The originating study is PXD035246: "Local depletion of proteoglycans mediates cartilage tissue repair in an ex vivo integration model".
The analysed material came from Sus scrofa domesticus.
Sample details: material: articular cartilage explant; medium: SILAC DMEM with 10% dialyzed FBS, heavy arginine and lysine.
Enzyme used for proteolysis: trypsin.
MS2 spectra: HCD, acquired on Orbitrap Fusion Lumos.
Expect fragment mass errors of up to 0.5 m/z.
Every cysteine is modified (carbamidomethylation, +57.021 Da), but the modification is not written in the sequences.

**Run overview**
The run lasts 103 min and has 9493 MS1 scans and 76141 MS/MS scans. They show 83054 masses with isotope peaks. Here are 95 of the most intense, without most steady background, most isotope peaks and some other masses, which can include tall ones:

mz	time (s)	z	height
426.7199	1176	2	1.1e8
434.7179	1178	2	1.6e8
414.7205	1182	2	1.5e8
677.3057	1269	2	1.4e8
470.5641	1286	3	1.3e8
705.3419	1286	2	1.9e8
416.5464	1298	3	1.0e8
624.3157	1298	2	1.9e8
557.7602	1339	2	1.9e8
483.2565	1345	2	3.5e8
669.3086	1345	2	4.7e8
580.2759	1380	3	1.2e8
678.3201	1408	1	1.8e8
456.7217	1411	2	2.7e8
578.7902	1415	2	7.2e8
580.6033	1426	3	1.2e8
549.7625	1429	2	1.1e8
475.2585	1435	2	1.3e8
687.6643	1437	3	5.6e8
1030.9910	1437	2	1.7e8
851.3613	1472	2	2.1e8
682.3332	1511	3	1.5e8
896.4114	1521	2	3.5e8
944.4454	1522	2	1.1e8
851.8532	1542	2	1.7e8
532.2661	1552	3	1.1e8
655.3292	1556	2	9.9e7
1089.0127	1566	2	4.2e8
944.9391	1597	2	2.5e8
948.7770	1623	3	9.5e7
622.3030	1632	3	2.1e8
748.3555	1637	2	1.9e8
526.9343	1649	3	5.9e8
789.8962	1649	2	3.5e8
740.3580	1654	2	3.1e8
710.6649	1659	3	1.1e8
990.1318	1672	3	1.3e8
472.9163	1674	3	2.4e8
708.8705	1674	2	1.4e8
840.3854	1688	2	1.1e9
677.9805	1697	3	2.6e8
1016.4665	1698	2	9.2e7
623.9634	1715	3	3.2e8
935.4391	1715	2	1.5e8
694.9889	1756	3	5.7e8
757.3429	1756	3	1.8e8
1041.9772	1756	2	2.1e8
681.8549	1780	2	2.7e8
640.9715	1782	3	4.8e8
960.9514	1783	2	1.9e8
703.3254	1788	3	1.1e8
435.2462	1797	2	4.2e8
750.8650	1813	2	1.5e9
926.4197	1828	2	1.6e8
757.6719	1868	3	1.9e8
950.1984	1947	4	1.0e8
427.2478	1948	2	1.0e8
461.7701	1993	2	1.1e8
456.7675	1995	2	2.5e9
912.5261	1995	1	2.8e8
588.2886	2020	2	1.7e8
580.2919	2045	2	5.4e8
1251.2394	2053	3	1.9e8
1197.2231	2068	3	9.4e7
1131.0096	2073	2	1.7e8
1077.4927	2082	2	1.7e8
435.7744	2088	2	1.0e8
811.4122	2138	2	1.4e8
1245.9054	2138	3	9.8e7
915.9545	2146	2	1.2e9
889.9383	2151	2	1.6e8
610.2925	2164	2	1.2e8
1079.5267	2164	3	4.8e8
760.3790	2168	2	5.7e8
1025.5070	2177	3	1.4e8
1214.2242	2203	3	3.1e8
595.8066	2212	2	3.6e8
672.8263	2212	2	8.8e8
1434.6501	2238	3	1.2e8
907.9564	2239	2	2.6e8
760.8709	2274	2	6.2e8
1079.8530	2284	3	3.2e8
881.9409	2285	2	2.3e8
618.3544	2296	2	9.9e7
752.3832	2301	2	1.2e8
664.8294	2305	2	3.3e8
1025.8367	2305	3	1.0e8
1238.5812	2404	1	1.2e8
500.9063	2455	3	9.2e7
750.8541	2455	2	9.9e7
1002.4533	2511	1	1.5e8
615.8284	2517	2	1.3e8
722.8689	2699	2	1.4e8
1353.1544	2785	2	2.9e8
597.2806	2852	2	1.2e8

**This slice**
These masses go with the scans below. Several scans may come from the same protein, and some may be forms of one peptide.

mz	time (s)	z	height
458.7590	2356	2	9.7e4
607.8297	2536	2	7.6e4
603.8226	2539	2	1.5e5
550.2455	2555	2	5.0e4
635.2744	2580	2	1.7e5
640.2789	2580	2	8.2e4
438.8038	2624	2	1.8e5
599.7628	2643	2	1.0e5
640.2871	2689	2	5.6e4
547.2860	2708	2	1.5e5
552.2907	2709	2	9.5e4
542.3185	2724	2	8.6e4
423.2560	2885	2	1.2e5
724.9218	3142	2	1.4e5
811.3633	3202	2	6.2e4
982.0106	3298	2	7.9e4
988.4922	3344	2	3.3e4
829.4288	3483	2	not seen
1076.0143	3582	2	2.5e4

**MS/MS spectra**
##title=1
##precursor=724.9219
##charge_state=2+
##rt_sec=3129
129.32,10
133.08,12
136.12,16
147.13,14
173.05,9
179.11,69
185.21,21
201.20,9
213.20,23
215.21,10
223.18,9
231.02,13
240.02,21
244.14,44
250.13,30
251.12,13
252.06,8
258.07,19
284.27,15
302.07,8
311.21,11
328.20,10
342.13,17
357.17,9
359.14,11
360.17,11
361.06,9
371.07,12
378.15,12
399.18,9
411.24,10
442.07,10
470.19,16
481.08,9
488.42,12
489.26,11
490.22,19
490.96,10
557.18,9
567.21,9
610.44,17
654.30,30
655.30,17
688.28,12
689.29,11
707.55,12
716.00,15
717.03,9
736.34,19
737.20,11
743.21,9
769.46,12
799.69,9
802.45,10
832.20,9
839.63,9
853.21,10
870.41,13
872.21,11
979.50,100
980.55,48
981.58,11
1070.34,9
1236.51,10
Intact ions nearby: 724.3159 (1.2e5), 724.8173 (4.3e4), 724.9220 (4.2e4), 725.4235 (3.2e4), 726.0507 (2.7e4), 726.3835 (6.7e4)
Best hit: VLEQPLDPSLIPK
Match confidence: high
Alternatives: none
Marked peaks: 147.13 y1, 244.14 y2, 357.17 y3, 557.18 y5, 654.30 y6, 769.46 y7, 979.50 y9, 490.22 y9 2+, 1236.51 y11, 213.20 b2, 342.13 b3, 567.21 b5, 185.21 a2, 442.07 a4 or y8 2+, 470.19 b4 or y4, 716.00 precursor-H2O 2+, 980.55 y9 iso1

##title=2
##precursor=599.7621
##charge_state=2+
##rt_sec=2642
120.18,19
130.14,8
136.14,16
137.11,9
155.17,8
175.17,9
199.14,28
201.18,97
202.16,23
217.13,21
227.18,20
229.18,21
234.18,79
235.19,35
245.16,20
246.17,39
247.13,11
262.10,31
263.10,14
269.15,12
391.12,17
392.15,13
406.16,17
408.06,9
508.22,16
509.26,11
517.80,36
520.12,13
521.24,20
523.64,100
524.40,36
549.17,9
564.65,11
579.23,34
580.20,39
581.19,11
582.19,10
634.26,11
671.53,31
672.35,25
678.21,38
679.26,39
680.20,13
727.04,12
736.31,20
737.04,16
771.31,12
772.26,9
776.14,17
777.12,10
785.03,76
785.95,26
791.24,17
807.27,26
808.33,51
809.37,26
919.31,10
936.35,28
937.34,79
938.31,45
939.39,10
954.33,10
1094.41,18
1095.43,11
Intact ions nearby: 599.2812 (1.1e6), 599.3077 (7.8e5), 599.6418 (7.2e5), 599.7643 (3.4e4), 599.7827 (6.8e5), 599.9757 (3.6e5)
Best hit: DEYLESFCK[Label:13C(6)15N(2)]
Match confidence: high
Alternatives: none
Marked peaks: 155.17 y1, 549.17 y4, 678.21 y5, 791.24 y6, 954.33 y7, 245.16 b2, 408.06 b3, 521.24 b4, 936.35 y7-H2O, 227.18 b2-H2O, 217.13 a2, 120.18 F immonium, 136.14 Y immonium

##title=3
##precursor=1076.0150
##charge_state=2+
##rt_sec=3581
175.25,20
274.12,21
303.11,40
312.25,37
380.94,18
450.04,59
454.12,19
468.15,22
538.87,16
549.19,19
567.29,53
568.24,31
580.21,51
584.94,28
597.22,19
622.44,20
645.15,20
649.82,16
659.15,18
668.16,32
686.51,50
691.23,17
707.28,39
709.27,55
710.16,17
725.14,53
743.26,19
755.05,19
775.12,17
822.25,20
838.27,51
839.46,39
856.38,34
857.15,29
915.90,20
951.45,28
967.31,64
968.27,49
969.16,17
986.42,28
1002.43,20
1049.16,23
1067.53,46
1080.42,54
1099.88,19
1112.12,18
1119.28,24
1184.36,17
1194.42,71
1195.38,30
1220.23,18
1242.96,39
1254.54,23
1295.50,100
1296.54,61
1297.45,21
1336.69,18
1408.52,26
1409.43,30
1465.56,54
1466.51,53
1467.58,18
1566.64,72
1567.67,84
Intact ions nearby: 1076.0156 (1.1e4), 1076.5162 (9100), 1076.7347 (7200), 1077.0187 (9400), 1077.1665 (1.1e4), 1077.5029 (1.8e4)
Best hit: [Gln->pyro-Glu]-QLSSSVTGLTNIEEENYQR
Match confidence: high
Alternatives: none
Marked peaks: 303.11 y2, 580.21 y4, 709.27 y5, 838.27 y6, 967.31 y7, 1080.42 y8, 1194.42 y9, 1295.50 y10, 1408.52 y11, 1465.56 y12, 1566.64 y13, 312.25 b3, 743.26 b8, 856.38 b9, 691.23 y5-H2O, 468.15 b5-H2O, 567.29 b6-H2O, 668.16 b7-H2O, 710.16 y5 iso1, 968.27 y7 iso1, 1195.38 y9 iso1, 1296.54 y10 iso1, 1466.51 y12 iso1, 1567.67 y13 iso1

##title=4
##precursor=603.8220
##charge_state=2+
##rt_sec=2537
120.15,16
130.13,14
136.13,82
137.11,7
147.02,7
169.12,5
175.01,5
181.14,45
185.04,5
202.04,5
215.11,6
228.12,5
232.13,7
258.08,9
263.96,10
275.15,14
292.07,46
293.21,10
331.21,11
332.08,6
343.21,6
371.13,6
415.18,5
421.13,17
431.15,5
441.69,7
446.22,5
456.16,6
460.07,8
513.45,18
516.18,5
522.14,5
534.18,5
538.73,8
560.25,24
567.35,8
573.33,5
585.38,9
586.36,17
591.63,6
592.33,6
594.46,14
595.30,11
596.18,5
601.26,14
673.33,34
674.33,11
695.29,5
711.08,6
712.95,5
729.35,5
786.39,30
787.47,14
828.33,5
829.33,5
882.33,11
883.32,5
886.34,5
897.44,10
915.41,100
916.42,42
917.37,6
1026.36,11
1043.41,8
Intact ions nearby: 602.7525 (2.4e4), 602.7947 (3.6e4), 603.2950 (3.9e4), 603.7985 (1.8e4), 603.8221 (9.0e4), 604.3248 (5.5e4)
Best hit: YQELINDIAK
Match confidence: high
Alternatives: none
Marked peaks: 147.02 y1, 331.21 y3, 446.22 y4, 560.25 y5, 673.33 y6, 786.39 y7, 915.41 y8, 292.07 b2, 421.13 b3, 534.18 b4, 130.13 y1-NH3, 897.44 y8-H2O, 513.45 y9-H2O 2+, 275.15 b2-NH3, 516.18 b4-H2O, 263.96 a2, 1043.41 y9 or b9-NH3, 674.33 y6 iso1, 787.47 y7 iso1, 916.42 y8 iso1

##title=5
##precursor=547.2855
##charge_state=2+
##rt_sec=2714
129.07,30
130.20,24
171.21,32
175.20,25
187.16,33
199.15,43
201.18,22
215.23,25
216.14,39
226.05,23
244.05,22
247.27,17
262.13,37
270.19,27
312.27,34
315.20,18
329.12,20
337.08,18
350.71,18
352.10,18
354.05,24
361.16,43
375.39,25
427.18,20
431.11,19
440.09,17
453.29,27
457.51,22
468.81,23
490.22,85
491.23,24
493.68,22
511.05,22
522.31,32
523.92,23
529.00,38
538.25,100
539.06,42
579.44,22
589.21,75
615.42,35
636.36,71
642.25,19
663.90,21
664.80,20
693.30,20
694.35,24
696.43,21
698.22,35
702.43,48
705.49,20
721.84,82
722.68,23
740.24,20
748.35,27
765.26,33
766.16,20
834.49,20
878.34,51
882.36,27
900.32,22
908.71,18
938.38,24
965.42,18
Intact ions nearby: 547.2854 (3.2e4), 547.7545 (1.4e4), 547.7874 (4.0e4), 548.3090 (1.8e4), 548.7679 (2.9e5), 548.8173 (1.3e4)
Best hit: QSLENFLSR
Match confidence: high
Alternatives: none
Marked peaks: 175.20 y1, 262.13 y2, 522.31 y4, 636.36 y5, 765.26 y6, 878.34 y7, 965.42 y8, 216.14 b2, 329.12 b3, 748.35 y6-NH3, 199.15 b2-NH3, 538.25 precursor-H2O 2+, 766.16 y6 iso1

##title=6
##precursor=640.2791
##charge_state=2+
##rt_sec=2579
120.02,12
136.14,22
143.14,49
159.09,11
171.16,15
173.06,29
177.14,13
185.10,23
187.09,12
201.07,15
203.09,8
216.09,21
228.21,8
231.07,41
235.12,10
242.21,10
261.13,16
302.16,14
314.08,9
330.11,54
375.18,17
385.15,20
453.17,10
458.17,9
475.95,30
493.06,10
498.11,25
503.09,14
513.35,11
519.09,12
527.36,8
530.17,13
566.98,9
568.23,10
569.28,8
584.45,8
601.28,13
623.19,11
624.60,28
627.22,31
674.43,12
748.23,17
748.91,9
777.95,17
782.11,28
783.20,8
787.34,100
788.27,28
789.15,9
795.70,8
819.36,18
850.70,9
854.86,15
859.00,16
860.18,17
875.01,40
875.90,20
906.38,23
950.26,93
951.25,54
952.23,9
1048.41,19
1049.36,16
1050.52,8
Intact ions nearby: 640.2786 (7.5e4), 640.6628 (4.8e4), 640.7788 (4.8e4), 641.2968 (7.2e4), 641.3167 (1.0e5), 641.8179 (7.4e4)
Best hit: DDVYCELAER[Label:13C(6)15N(4)]
Match confidence: high
Alternatives: none
Marked peaks: 185.10 y1, 314.08 y2, 385.15 y3, 498.11 y4, 627.22 y5, 787.34 y6, 950.26 y7, 231.07 b2, 330.11 b3, 493.06 b4, 782.11 b6, 203.09 a2, 302.16 a3, 136.14 Y immonium, 783.20 b6 iso1, 788.27 y6 iso1, 951.25 y7 iso1

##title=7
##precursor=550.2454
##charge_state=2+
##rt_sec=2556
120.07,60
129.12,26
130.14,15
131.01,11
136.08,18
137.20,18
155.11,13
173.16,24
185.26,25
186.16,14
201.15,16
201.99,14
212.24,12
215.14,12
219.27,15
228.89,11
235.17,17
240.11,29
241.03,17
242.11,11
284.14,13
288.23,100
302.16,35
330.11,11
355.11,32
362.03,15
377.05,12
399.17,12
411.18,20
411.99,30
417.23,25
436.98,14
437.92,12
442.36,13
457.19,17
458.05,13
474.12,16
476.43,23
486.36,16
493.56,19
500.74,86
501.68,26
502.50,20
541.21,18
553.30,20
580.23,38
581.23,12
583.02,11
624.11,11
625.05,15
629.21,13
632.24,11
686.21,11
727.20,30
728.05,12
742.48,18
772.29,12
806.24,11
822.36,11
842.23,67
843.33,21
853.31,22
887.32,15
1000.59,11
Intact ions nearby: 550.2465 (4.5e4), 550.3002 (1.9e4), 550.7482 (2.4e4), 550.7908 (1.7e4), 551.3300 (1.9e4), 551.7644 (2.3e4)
Best hit: EQDFYDFK[Label:13C(6)15N(2)]
Match confidence: high
Alternatives: none
Marked peaks: 155.11 y1, 302.16 y2, 417.23 y3, 580.23 y4, 727.20 y5, 842.23 y6, 284.14 y2-H2O, 399.17 y3-H2O, 240.11 b2-H2O, 355.11 b3-H2O, 541.21 precursor-H2O 2+, 120.07 F immonium, 136.08 Y immonium, 581.23 y4 iso1, 728.05 y5 iso1, 843.33 y6 iso1

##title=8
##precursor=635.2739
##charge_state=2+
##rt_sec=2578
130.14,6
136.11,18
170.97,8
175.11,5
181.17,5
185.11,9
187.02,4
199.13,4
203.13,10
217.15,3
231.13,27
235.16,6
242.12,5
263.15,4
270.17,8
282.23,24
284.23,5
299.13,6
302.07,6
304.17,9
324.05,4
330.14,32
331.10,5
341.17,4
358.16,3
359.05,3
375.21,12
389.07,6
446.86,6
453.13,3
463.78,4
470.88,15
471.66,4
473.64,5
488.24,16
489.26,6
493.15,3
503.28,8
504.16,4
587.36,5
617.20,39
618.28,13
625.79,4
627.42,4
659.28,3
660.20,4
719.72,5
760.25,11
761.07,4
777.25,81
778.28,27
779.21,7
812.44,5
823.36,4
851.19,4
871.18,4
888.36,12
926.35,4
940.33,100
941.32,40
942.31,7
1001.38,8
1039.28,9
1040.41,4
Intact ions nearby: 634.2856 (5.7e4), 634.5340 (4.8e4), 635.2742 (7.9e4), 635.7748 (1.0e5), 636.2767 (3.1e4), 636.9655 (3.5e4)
Relative to scan 6, this peptide measures about 10.01 Da lighter. The peaks in common include scan 6's b2, b3 and b4. Shifted by that mass: scan 6's y1 to 175.11, y2 to 304.17, y3 to 375.21, y4 to 488.24, y5 to 617.20.
Best hit: DDVYCELAER
Match confidence: high
Alternatives: none
Marked peaks: 175.11 y1, 304.17 y2, 375.21 y3, 488.24 y4, 617.20 y5, 777.25 y6, 940.33 y7, 470.88 y7 2+, 1039.28 y8, 231.13 b2, 330.14 b3, 493.15 b4, 358.16 y3-NH3, 760.25 y6-NH3, 203.13 a2, 302.07 a3, 136.11 Y immonium, 489.26 y4 iso1, 618.28 y5 iso1, 761.07 y6-NH3 iso1, 778.28 y6 iso1, 941.32 y7 iso1, 1040.41 y8 iso1

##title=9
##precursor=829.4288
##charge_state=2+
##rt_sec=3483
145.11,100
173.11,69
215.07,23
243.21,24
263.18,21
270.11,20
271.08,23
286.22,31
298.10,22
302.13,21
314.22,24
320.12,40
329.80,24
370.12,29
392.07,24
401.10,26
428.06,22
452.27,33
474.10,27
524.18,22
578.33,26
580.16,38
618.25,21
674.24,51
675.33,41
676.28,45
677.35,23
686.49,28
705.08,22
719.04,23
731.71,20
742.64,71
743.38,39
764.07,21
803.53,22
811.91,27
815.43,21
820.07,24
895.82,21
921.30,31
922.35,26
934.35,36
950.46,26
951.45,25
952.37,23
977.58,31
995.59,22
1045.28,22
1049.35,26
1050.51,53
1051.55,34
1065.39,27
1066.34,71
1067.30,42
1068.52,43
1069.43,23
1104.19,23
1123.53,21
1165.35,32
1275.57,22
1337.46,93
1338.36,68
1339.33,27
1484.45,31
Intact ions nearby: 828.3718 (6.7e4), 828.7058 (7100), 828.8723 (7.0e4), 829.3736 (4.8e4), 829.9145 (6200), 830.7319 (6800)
Best hit: LEAMYEIIDQGPIR[Label:13C(6)15N(4)]
Match confidence: medium
Alternatives: none
Marked peaks: 298.10 y2, 452.27 y4, 580.16 y5, 921.30 y8, 1050.51 y9, 243.21 b2, 314.22 b3, 719.04 b6-H2O, 215.07 a2, 286.22 a3, 1051.55 y9 iso1

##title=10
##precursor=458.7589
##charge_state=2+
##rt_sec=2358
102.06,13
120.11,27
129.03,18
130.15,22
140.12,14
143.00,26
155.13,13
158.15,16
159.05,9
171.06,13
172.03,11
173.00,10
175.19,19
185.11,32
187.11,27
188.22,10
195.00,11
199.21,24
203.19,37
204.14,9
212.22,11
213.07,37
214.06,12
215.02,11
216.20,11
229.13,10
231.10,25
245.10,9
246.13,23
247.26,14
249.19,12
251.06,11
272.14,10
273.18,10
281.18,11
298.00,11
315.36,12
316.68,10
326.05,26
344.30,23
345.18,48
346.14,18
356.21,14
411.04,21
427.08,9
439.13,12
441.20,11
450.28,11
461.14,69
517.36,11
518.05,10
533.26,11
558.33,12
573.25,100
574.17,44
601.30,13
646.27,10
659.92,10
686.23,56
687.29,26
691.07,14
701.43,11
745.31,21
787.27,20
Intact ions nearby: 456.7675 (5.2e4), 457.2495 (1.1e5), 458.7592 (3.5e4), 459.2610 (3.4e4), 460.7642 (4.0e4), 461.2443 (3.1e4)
Best hit: ETLIDVAR
Match confidence: high
Alternatives: none
Marked peaks: 175.19 y1, 246.13 y2, 345.18 y3, 573.25 y5, 686.23 y6, 787.27 y7, 231.10 b2, 229.13 y2-NH3, 213.07 b2-H2O, 326.05 b3-H2O, 439.13 b4-H2O, 102.06 a1, 203.19 a2, 574.17 y5 iso1, 687.29 y6 iso1

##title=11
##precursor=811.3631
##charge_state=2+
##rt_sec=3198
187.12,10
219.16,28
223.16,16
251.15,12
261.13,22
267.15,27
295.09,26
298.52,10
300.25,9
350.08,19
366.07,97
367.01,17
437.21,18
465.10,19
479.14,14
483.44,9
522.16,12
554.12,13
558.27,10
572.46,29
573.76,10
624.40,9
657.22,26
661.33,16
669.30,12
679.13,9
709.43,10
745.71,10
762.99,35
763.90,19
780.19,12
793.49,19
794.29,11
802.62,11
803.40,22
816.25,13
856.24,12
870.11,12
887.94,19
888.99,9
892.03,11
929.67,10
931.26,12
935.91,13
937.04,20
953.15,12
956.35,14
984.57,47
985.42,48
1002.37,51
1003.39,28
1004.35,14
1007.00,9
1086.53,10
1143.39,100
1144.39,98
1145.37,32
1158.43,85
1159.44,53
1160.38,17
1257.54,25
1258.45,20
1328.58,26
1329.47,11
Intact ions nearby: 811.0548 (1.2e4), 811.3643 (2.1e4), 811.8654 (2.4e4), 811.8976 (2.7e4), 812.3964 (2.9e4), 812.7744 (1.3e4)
Best hit: FAMEPDDFDANALR[Label:13C(6)15N(4)]
Match confidence: fairly high
Alternatives: none
Marked peaks: 483.44 y4, 554.12 y5, 669.30 y6, 816.25 y7, 931.26 y8, 1143.39 y10, 572.46 y10 2+, 219.16 b2, 350.08 b3, 479.14 b4, 558.27 b5-H2O, 802.62 precursor-H2O 2+

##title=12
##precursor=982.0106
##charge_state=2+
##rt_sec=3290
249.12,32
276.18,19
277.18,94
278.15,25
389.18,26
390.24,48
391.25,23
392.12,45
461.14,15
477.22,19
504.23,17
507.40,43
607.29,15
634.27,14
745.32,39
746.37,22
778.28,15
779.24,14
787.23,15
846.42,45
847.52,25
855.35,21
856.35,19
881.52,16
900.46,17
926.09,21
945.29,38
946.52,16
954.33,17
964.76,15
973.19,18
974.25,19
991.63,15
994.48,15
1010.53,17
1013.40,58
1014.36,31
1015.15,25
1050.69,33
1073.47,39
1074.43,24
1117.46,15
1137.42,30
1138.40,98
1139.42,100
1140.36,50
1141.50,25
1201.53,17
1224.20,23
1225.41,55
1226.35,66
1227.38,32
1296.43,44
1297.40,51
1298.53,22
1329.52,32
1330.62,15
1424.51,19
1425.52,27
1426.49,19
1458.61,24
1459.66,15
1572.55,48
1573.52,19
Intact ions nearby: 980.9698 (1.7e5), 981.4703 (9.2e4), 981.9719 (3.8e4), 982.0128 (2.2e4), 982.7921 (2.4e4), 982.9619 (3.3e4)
Best hit: LYDIEQQQVTGALDTIR
Match confidence: high
Alternatives: none
Marked peaks: 389.18 y3, 504.23 y4, 745.32 y7, 846.42 y8, 945.29 y9, 1073.47 y10, 1201.53 y11, 1329.52 y12, 1458.61 y13, 277.18 b2, 392.12 b3, 634.27 b5, 1117.46 b9, 249.12 a2, 477.22 a4, 973.19 precursor-H2O 2+, 746.37 y7 iso1, 847.52 y8 iso1, 1074.43 y10 iso1, 1330.62 y12 iso1

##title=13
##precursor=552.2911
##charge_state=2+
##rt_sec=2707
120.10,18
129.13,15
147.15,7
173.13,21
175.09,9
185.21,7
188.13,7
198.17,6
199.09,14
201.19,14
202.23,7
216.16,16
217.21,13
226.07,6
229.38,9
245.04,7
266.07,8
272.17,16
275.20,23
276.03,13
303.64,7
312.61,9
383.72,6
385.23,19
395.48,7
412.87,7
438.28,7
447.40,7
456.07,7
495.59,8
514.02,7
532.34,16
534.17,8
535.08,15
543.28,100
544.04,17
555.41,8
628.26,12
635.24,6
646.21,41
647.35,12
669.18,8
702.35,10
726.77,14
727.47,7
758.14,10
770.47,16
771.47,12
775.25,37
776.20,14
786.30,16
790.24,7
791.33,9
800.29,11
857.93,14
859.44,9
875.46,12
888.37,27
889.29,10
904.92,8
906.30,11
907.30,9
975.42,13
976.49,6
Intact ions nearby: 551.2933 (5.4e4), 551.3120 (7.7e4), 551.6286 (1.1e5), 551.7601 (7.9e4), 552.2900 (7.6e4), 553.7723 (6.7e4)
Against scan 5, this peptide measures about 10.01 Da heavier. The peaks in common include scan 5's b2. Shifted by that mass: scan 5's y1 to 185.21, y2 to 272.17, y4 to 532.34, y5 to 646.21, y6 to 775.25.
Best hit: QSLENFLSR[Label:13C(6)15N(4)]
Match confidence: high
Alternatives: none
Marked peaks: 185.21 y1, 272.17 y2, 385.23 y3, 532.34 y4, 646.21 y5, 775.25 y6, 888.37 y7, 975.42 y8, 216.16 b2, 628.26 y5-H2O, 198.17 b2-H2O, 199.09 b2-NH3, 702.35 b6-NH3, 188.13 a2, 543.28 precursor-H2O 2+, 120.10 F immonium, 647.35 y5 iso1, 776.20 y6 iso1, 889.29 y7 iso1, 976.49 y8 iso1

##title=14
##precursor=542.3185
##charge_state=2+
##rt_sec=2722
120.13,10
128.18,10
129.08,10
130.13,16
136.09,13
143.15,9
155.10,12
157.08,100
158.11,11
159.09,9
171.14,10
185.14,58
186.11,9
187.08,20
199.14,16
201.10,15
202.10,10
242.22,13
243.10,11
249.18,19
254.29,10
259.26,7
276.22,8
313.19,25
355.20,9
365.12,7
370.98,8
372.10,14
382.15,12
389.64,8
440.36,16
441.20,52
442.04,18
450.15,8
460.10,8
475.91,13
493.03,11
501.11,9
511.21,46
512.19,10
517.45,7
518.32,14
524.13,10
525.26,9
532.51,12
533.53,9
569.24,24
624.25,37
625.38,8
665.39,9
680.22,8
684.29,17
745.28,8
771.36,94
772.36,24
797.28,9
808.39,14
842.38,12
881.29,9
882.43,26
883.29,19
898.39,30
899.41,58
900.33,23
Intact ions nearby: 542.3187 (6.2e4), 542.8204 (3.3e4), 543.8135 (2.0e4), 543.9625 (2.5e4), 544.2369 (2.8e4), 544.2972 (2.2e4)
Best hit: ALQFLEQVK[Label:13C(6)15N(2)]
Match confidence: high
Alternatives: none
Marked peaks: 155.10 y1, 382.15 y3, 511.21 y4, 624.25 y5, 771.36 y6, 899.41 y7, 450.15 y7 2+, 185.14 b2, 313.19 b3, 460.10 b4, 365.12 y3-NH3, 882.43 y7-NH3, 441.20 y7-H2O 2+, 684.29 b6-H2O, 157.08 a2, 120.13 F immonium, 512.19 y4 iso1, 625.38 y5 iso1, 772.36 y6 iso1, 883.29 y7-NH3 iso1, 900.33 y7 iso1

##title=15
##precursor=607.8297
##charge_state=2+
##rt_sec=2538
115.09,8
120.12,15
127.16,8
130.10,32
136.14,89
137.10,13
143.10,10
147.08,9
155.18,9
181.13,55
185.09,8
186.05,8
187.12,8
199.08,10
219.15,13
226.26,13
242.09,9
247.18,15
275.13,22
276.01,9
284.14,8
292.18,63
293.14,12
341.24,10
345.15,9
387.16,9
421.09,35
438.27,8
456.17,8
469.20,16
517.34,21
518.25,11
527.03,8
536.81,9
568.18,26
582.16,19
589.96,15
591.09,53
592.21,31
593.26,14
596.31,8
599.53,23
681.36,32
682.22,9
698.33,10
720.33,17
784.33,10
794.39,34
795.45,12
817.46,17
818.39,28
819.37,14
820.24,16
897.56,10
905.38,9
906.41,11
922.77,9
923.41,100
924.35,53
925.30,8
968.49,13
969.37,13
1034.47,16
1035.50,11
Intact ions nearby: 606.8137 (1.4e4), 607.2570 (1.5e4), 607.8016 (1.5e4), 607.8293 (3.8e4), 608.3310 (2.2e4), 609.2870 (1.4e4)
Compared with scan 4, the neutral mass is about 8.02 Da heavier. Recurring here: that scan's b2 and b3. Moved by the same mass: scan 4's y1 to 155.18, y5 to 568.18, y6 to 681.36, y7 to 794.39, y8 to 923.41.
Best hit: YQELINDIAK[Label:13C(6)15N(2)]
Match confidence: high
Alternatives: none
Marked peaks: 155.18 y1, 568.18 y5, 681.36 y6, 341.24 y6 2+, 794.39 y7, 923.41 y8, 292.18 b2, 421.09 b3, 906.41 y8-NH3, 1034.47 y9-NH3, 682.22 y6 iso1, 795.45 y7 iso1, 924.35 y8 iso1, 1035.50 y9-NH3 iso1

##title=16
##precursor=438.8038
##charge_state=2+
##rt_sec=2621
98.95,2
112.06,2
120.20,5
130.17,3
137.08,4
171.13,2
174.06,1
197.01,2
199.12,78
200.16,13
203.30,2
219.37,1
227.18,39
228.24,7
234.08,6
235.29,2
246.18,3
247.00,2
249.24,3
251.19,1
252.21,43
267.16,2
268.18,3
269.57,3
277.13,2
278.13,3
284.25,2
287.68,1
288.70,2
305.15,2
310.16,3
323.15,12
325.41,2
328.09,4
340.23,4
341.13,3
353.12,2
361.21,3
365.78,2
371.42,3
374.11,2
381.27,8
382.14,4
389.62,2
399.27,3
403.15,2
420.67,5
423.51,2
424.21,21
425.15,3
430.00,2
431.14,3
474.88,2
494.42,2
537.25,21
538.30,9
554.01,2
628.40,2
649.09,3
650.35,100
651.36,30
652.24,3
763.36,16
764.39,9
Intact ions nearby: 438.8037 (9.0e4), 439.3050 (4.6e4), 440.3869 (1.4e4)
Best hit: LLLITAPK[Label:13C(6)15N(2)]
Match confidence: high
Alternatives: none
Marked peaks: 252.21 y2, 323.15 y3, 424.21 y4, 537.25 y5, 650.35 y6, 763.36 y7, 227.18 b2, 340.23 b3, 137.08 y1-H2O, 234.08 y2-H2O, 199.12 a2, 425.15 y4 iso1, 538.30 y5 iso1, 651.36 y6 iso1, 764.39 y7 iso1

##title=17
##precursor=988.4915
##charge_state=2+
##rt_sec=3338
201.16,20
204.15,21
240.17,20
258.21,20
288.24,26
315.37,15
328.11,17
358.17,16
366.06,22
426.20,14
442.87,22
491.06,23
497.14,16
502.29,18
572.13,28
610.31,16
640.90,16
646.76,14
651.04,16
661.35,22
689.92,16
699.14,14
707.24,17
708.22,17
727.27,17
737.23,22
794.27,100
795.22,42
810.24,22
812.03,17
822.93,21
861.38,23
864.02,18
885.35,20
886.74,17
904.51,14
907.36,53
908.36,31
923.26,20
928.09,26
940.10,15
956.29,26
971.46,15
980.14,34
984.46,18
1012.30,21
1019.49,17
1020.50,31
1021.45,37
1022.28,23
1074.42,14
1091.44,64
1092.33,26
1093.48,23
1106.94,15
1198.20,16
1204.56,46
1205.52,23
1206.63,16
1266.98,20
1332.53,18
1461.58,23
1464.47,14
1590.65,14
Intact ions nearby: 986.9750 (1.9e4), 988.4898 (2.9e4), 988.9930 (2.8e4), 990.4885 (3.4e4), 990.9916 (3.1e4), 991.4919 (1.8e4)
Best hit: GSLGAEEQLALISGCSDLR
Match confidence: high
Alternatives: none
Marked peaks: 288.24 y2, 707.24 y6, 794.27 y7, 907.36 y8, 1020.50 y9, 1091.44 y10, 1204.56 y11, 1332.53 y12, 1461.58 y13, 1590.65 y14, 258.21 b3, 885.35 b9, 956.29 b10, 1074.42 y10-NH3, 240.17 b3-H2O, 497.14 b6-H2O, 358.17 a5, 795.22 y7 iso1, 908.36 y8 iso1, 1092.33 y10 iso1, 1205.52 y11 iso1

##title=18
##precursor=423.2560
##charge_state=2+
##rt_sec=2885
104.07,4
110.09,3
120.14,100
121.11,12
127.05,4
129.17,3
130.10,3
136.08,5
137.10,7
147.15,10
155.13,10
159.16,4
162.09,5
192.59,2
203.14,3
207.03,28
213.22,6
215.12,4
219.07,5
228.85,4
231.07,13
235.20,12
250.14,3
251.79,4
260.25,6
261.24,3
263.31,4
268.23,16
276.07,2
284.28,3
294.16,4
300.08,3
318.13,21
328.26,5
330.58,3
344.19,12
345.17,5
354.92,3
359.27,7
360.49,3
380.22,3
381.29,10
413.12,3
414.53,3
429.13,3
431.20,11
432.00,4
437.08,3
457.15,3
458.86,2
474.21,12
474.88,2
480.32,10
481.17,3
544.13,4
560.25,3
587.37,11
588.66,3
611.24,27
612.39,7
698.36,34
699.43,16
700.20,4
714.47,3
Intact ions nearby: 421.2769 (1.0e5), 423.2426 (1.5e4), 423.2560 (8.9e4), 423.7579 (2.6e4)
Best hit: FSMVLLK[Label:13C(6)15N(2)]
Match confidence: high
Alternatives: none
Marked peaks: 155.13 y1, 268.23 y2, 381.29 y3, 480.32 y4, 698.36 y6, 235.20 b2, 137.10 y1-H2O, 560.25 b5-H2O, 207.03 a2, 104.07 M immonium, 481.17 y4 iso1, 699.43 y6 iso1

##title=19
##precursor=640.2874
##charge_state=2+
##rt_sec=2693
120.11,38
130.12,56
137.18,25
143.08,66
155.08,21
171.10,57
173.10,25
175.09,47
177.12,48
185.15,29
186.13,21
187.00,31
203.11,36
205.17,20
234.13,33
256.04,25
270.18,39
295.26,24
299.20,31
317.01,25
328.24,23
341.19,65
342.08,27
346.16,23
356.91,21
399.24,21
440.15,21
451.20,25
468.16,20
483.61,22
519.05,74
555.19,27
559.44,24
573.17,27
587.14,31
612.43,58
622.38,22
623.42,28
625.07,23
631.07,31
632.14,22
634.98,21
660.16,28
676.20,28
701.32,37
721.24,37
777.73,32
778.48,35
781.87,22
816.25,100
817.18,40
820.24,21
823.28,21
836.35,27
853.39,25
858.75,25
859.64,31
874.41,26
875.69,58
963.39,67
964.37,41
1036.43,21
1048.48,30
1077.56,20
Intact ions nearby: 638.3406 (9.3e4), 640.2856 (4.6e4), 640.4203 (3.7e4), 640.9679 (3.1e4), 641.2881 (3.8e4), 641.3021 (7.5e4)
Best hit: DSNFDNFVADK[Label:13C(6)15N(2)]
Match confidence: high
Alternatives: none
Marked peaks: 155.08 y1, 270.18 y2, 341.19 y3, 440.15 y4, 587.14 y5, 701.32 y6, 816.25 y7, 963.39 y8, 1077.56 y9, 203.11 b2, 317.01 b3, 137.18 y1-H2O, 185.15 b2-H2O, 676.20 b6-NH3, 823.28 b7-NH3, 175.09 a2, 631.07 precursor-H2O 2+, 120.11 F immonium, 817.18 y7 iso1, 964.37 y8 iso1

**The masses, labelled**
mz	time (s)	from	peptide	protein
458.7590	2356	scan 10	ETLIDVAR	CCT6A
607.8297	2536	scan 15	YQELINDIAK[Label:13C(6)15N(2)]	ZNF774
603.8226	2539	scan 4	YQELINDIAK	ZNF774
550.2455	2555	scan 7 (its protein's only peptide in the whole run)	EQDFYDFK[Label:13C(6)15N(2)]	Glutathione peroxidase (A0A8D1GJ17) (rests on one peptide)
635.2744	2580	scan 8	DDVYCELAER	Coiled-coil domain-containing protein 80 (A0A8D0YNP0)
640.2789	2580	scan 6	DDVYCELAER[Label:13C(6)15N(4)]	Coiled-coil domain-containing protein 80 (A0A8D0YNP0)
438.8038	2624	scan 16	LLLITAPK[Label:13C(6)15N(2)]	Coiled-coil domain-containing protein 80 (A0A8D0YNP0)
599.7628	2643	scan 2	DEYLESFCK[Label:13C(6)15N(2)]	Coiled-coil domain-containing protein 80 (A0A8D0YNP0)
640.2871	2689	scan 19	DSNFDNFVADK[Label:13C(6)15N(2)]	Protein disulfide-isomerase (A0A8D0U721)
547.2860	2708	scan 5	QSLENFLSR	Coiled-coil domain-containing protein 80 (A0A8D0YNP0)
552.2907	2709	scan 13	QSLENFLSR[Label:13C(6)15N(4)]	Coiled-coil domain-containing protein 80 (A0A8D0YNP0)
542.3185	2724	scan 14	ALQFLEQVK[Label:13C(6)15N(2)]	CCT6A
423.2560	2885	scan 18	FSMVLLK[Label:13C(6)15N(2)]	Coiled-coil domain-containing protein 80 (A0A8D0YNP0)
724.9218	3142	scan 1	VLEQPLDPSLIPK	Coiled-coil domain-containing protein 80 (A0A8D0YNP0)
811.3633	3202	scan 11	FAMEPDDFDANALR[Label:13C(6)15N(4)]	Protein disulfide-isomerase (A0A8D0U721)
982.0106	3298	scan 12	LYDIEQQQVTGALDTIR	CRYL1
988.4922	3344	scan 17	GSLGAEEQLALISGCSDLR	CRYL1
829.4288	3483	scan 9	LEAMYEIIDQGPIR[Label:13C(6)15N(4)] (uncertain)	Coiled-coil domain-containing protein 80 (A0A8D0YNP0), if the peptide is right
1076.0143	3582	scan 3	[Gln->pyro-Glu]-QLSSSVTGLTNIEEENYQR	ZNF774

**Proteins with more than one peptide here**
- Scans 1, 2, 5, 6, 8, 13, 16 and 18: 6 peptides of Coiled-coil domain-containing protein 80 (LOC100156381, A0A8D0YNP0). These scans cover residues 235-244, 271-283, 295-301, 691-698, 709-717 and 832-840 of its 1016 residues. Scan 9 may belong here too.
- Scans 3, 4 and 15: 2 peptides of Ras GTPase-activating-like protein IQGAP1 (ZNF774, A0A8D1QUC7). These scans cover residues 530-548 and 1530-1539 of its 1709 residues.
- Scans 10 and 14: 2 peptides of T-complex protein 1 subunit zeta (CCT6A, A0A8D1NN34). These scans cover residues 188-196 and 204-211 of its 589 residues.
- Scans 11 and 19: 2 peptides of Protein disulfide-isomerase (A0A8D0U721). These scans cover residues 115-125 and 532-545 of its 691 residues.
- Scans 12 and 17: 2 peptides of Lambda-crystallin homolog (CRYL1, Q8SQ26). These scans cover residues 37-53 and 67-85 of its 322 residues.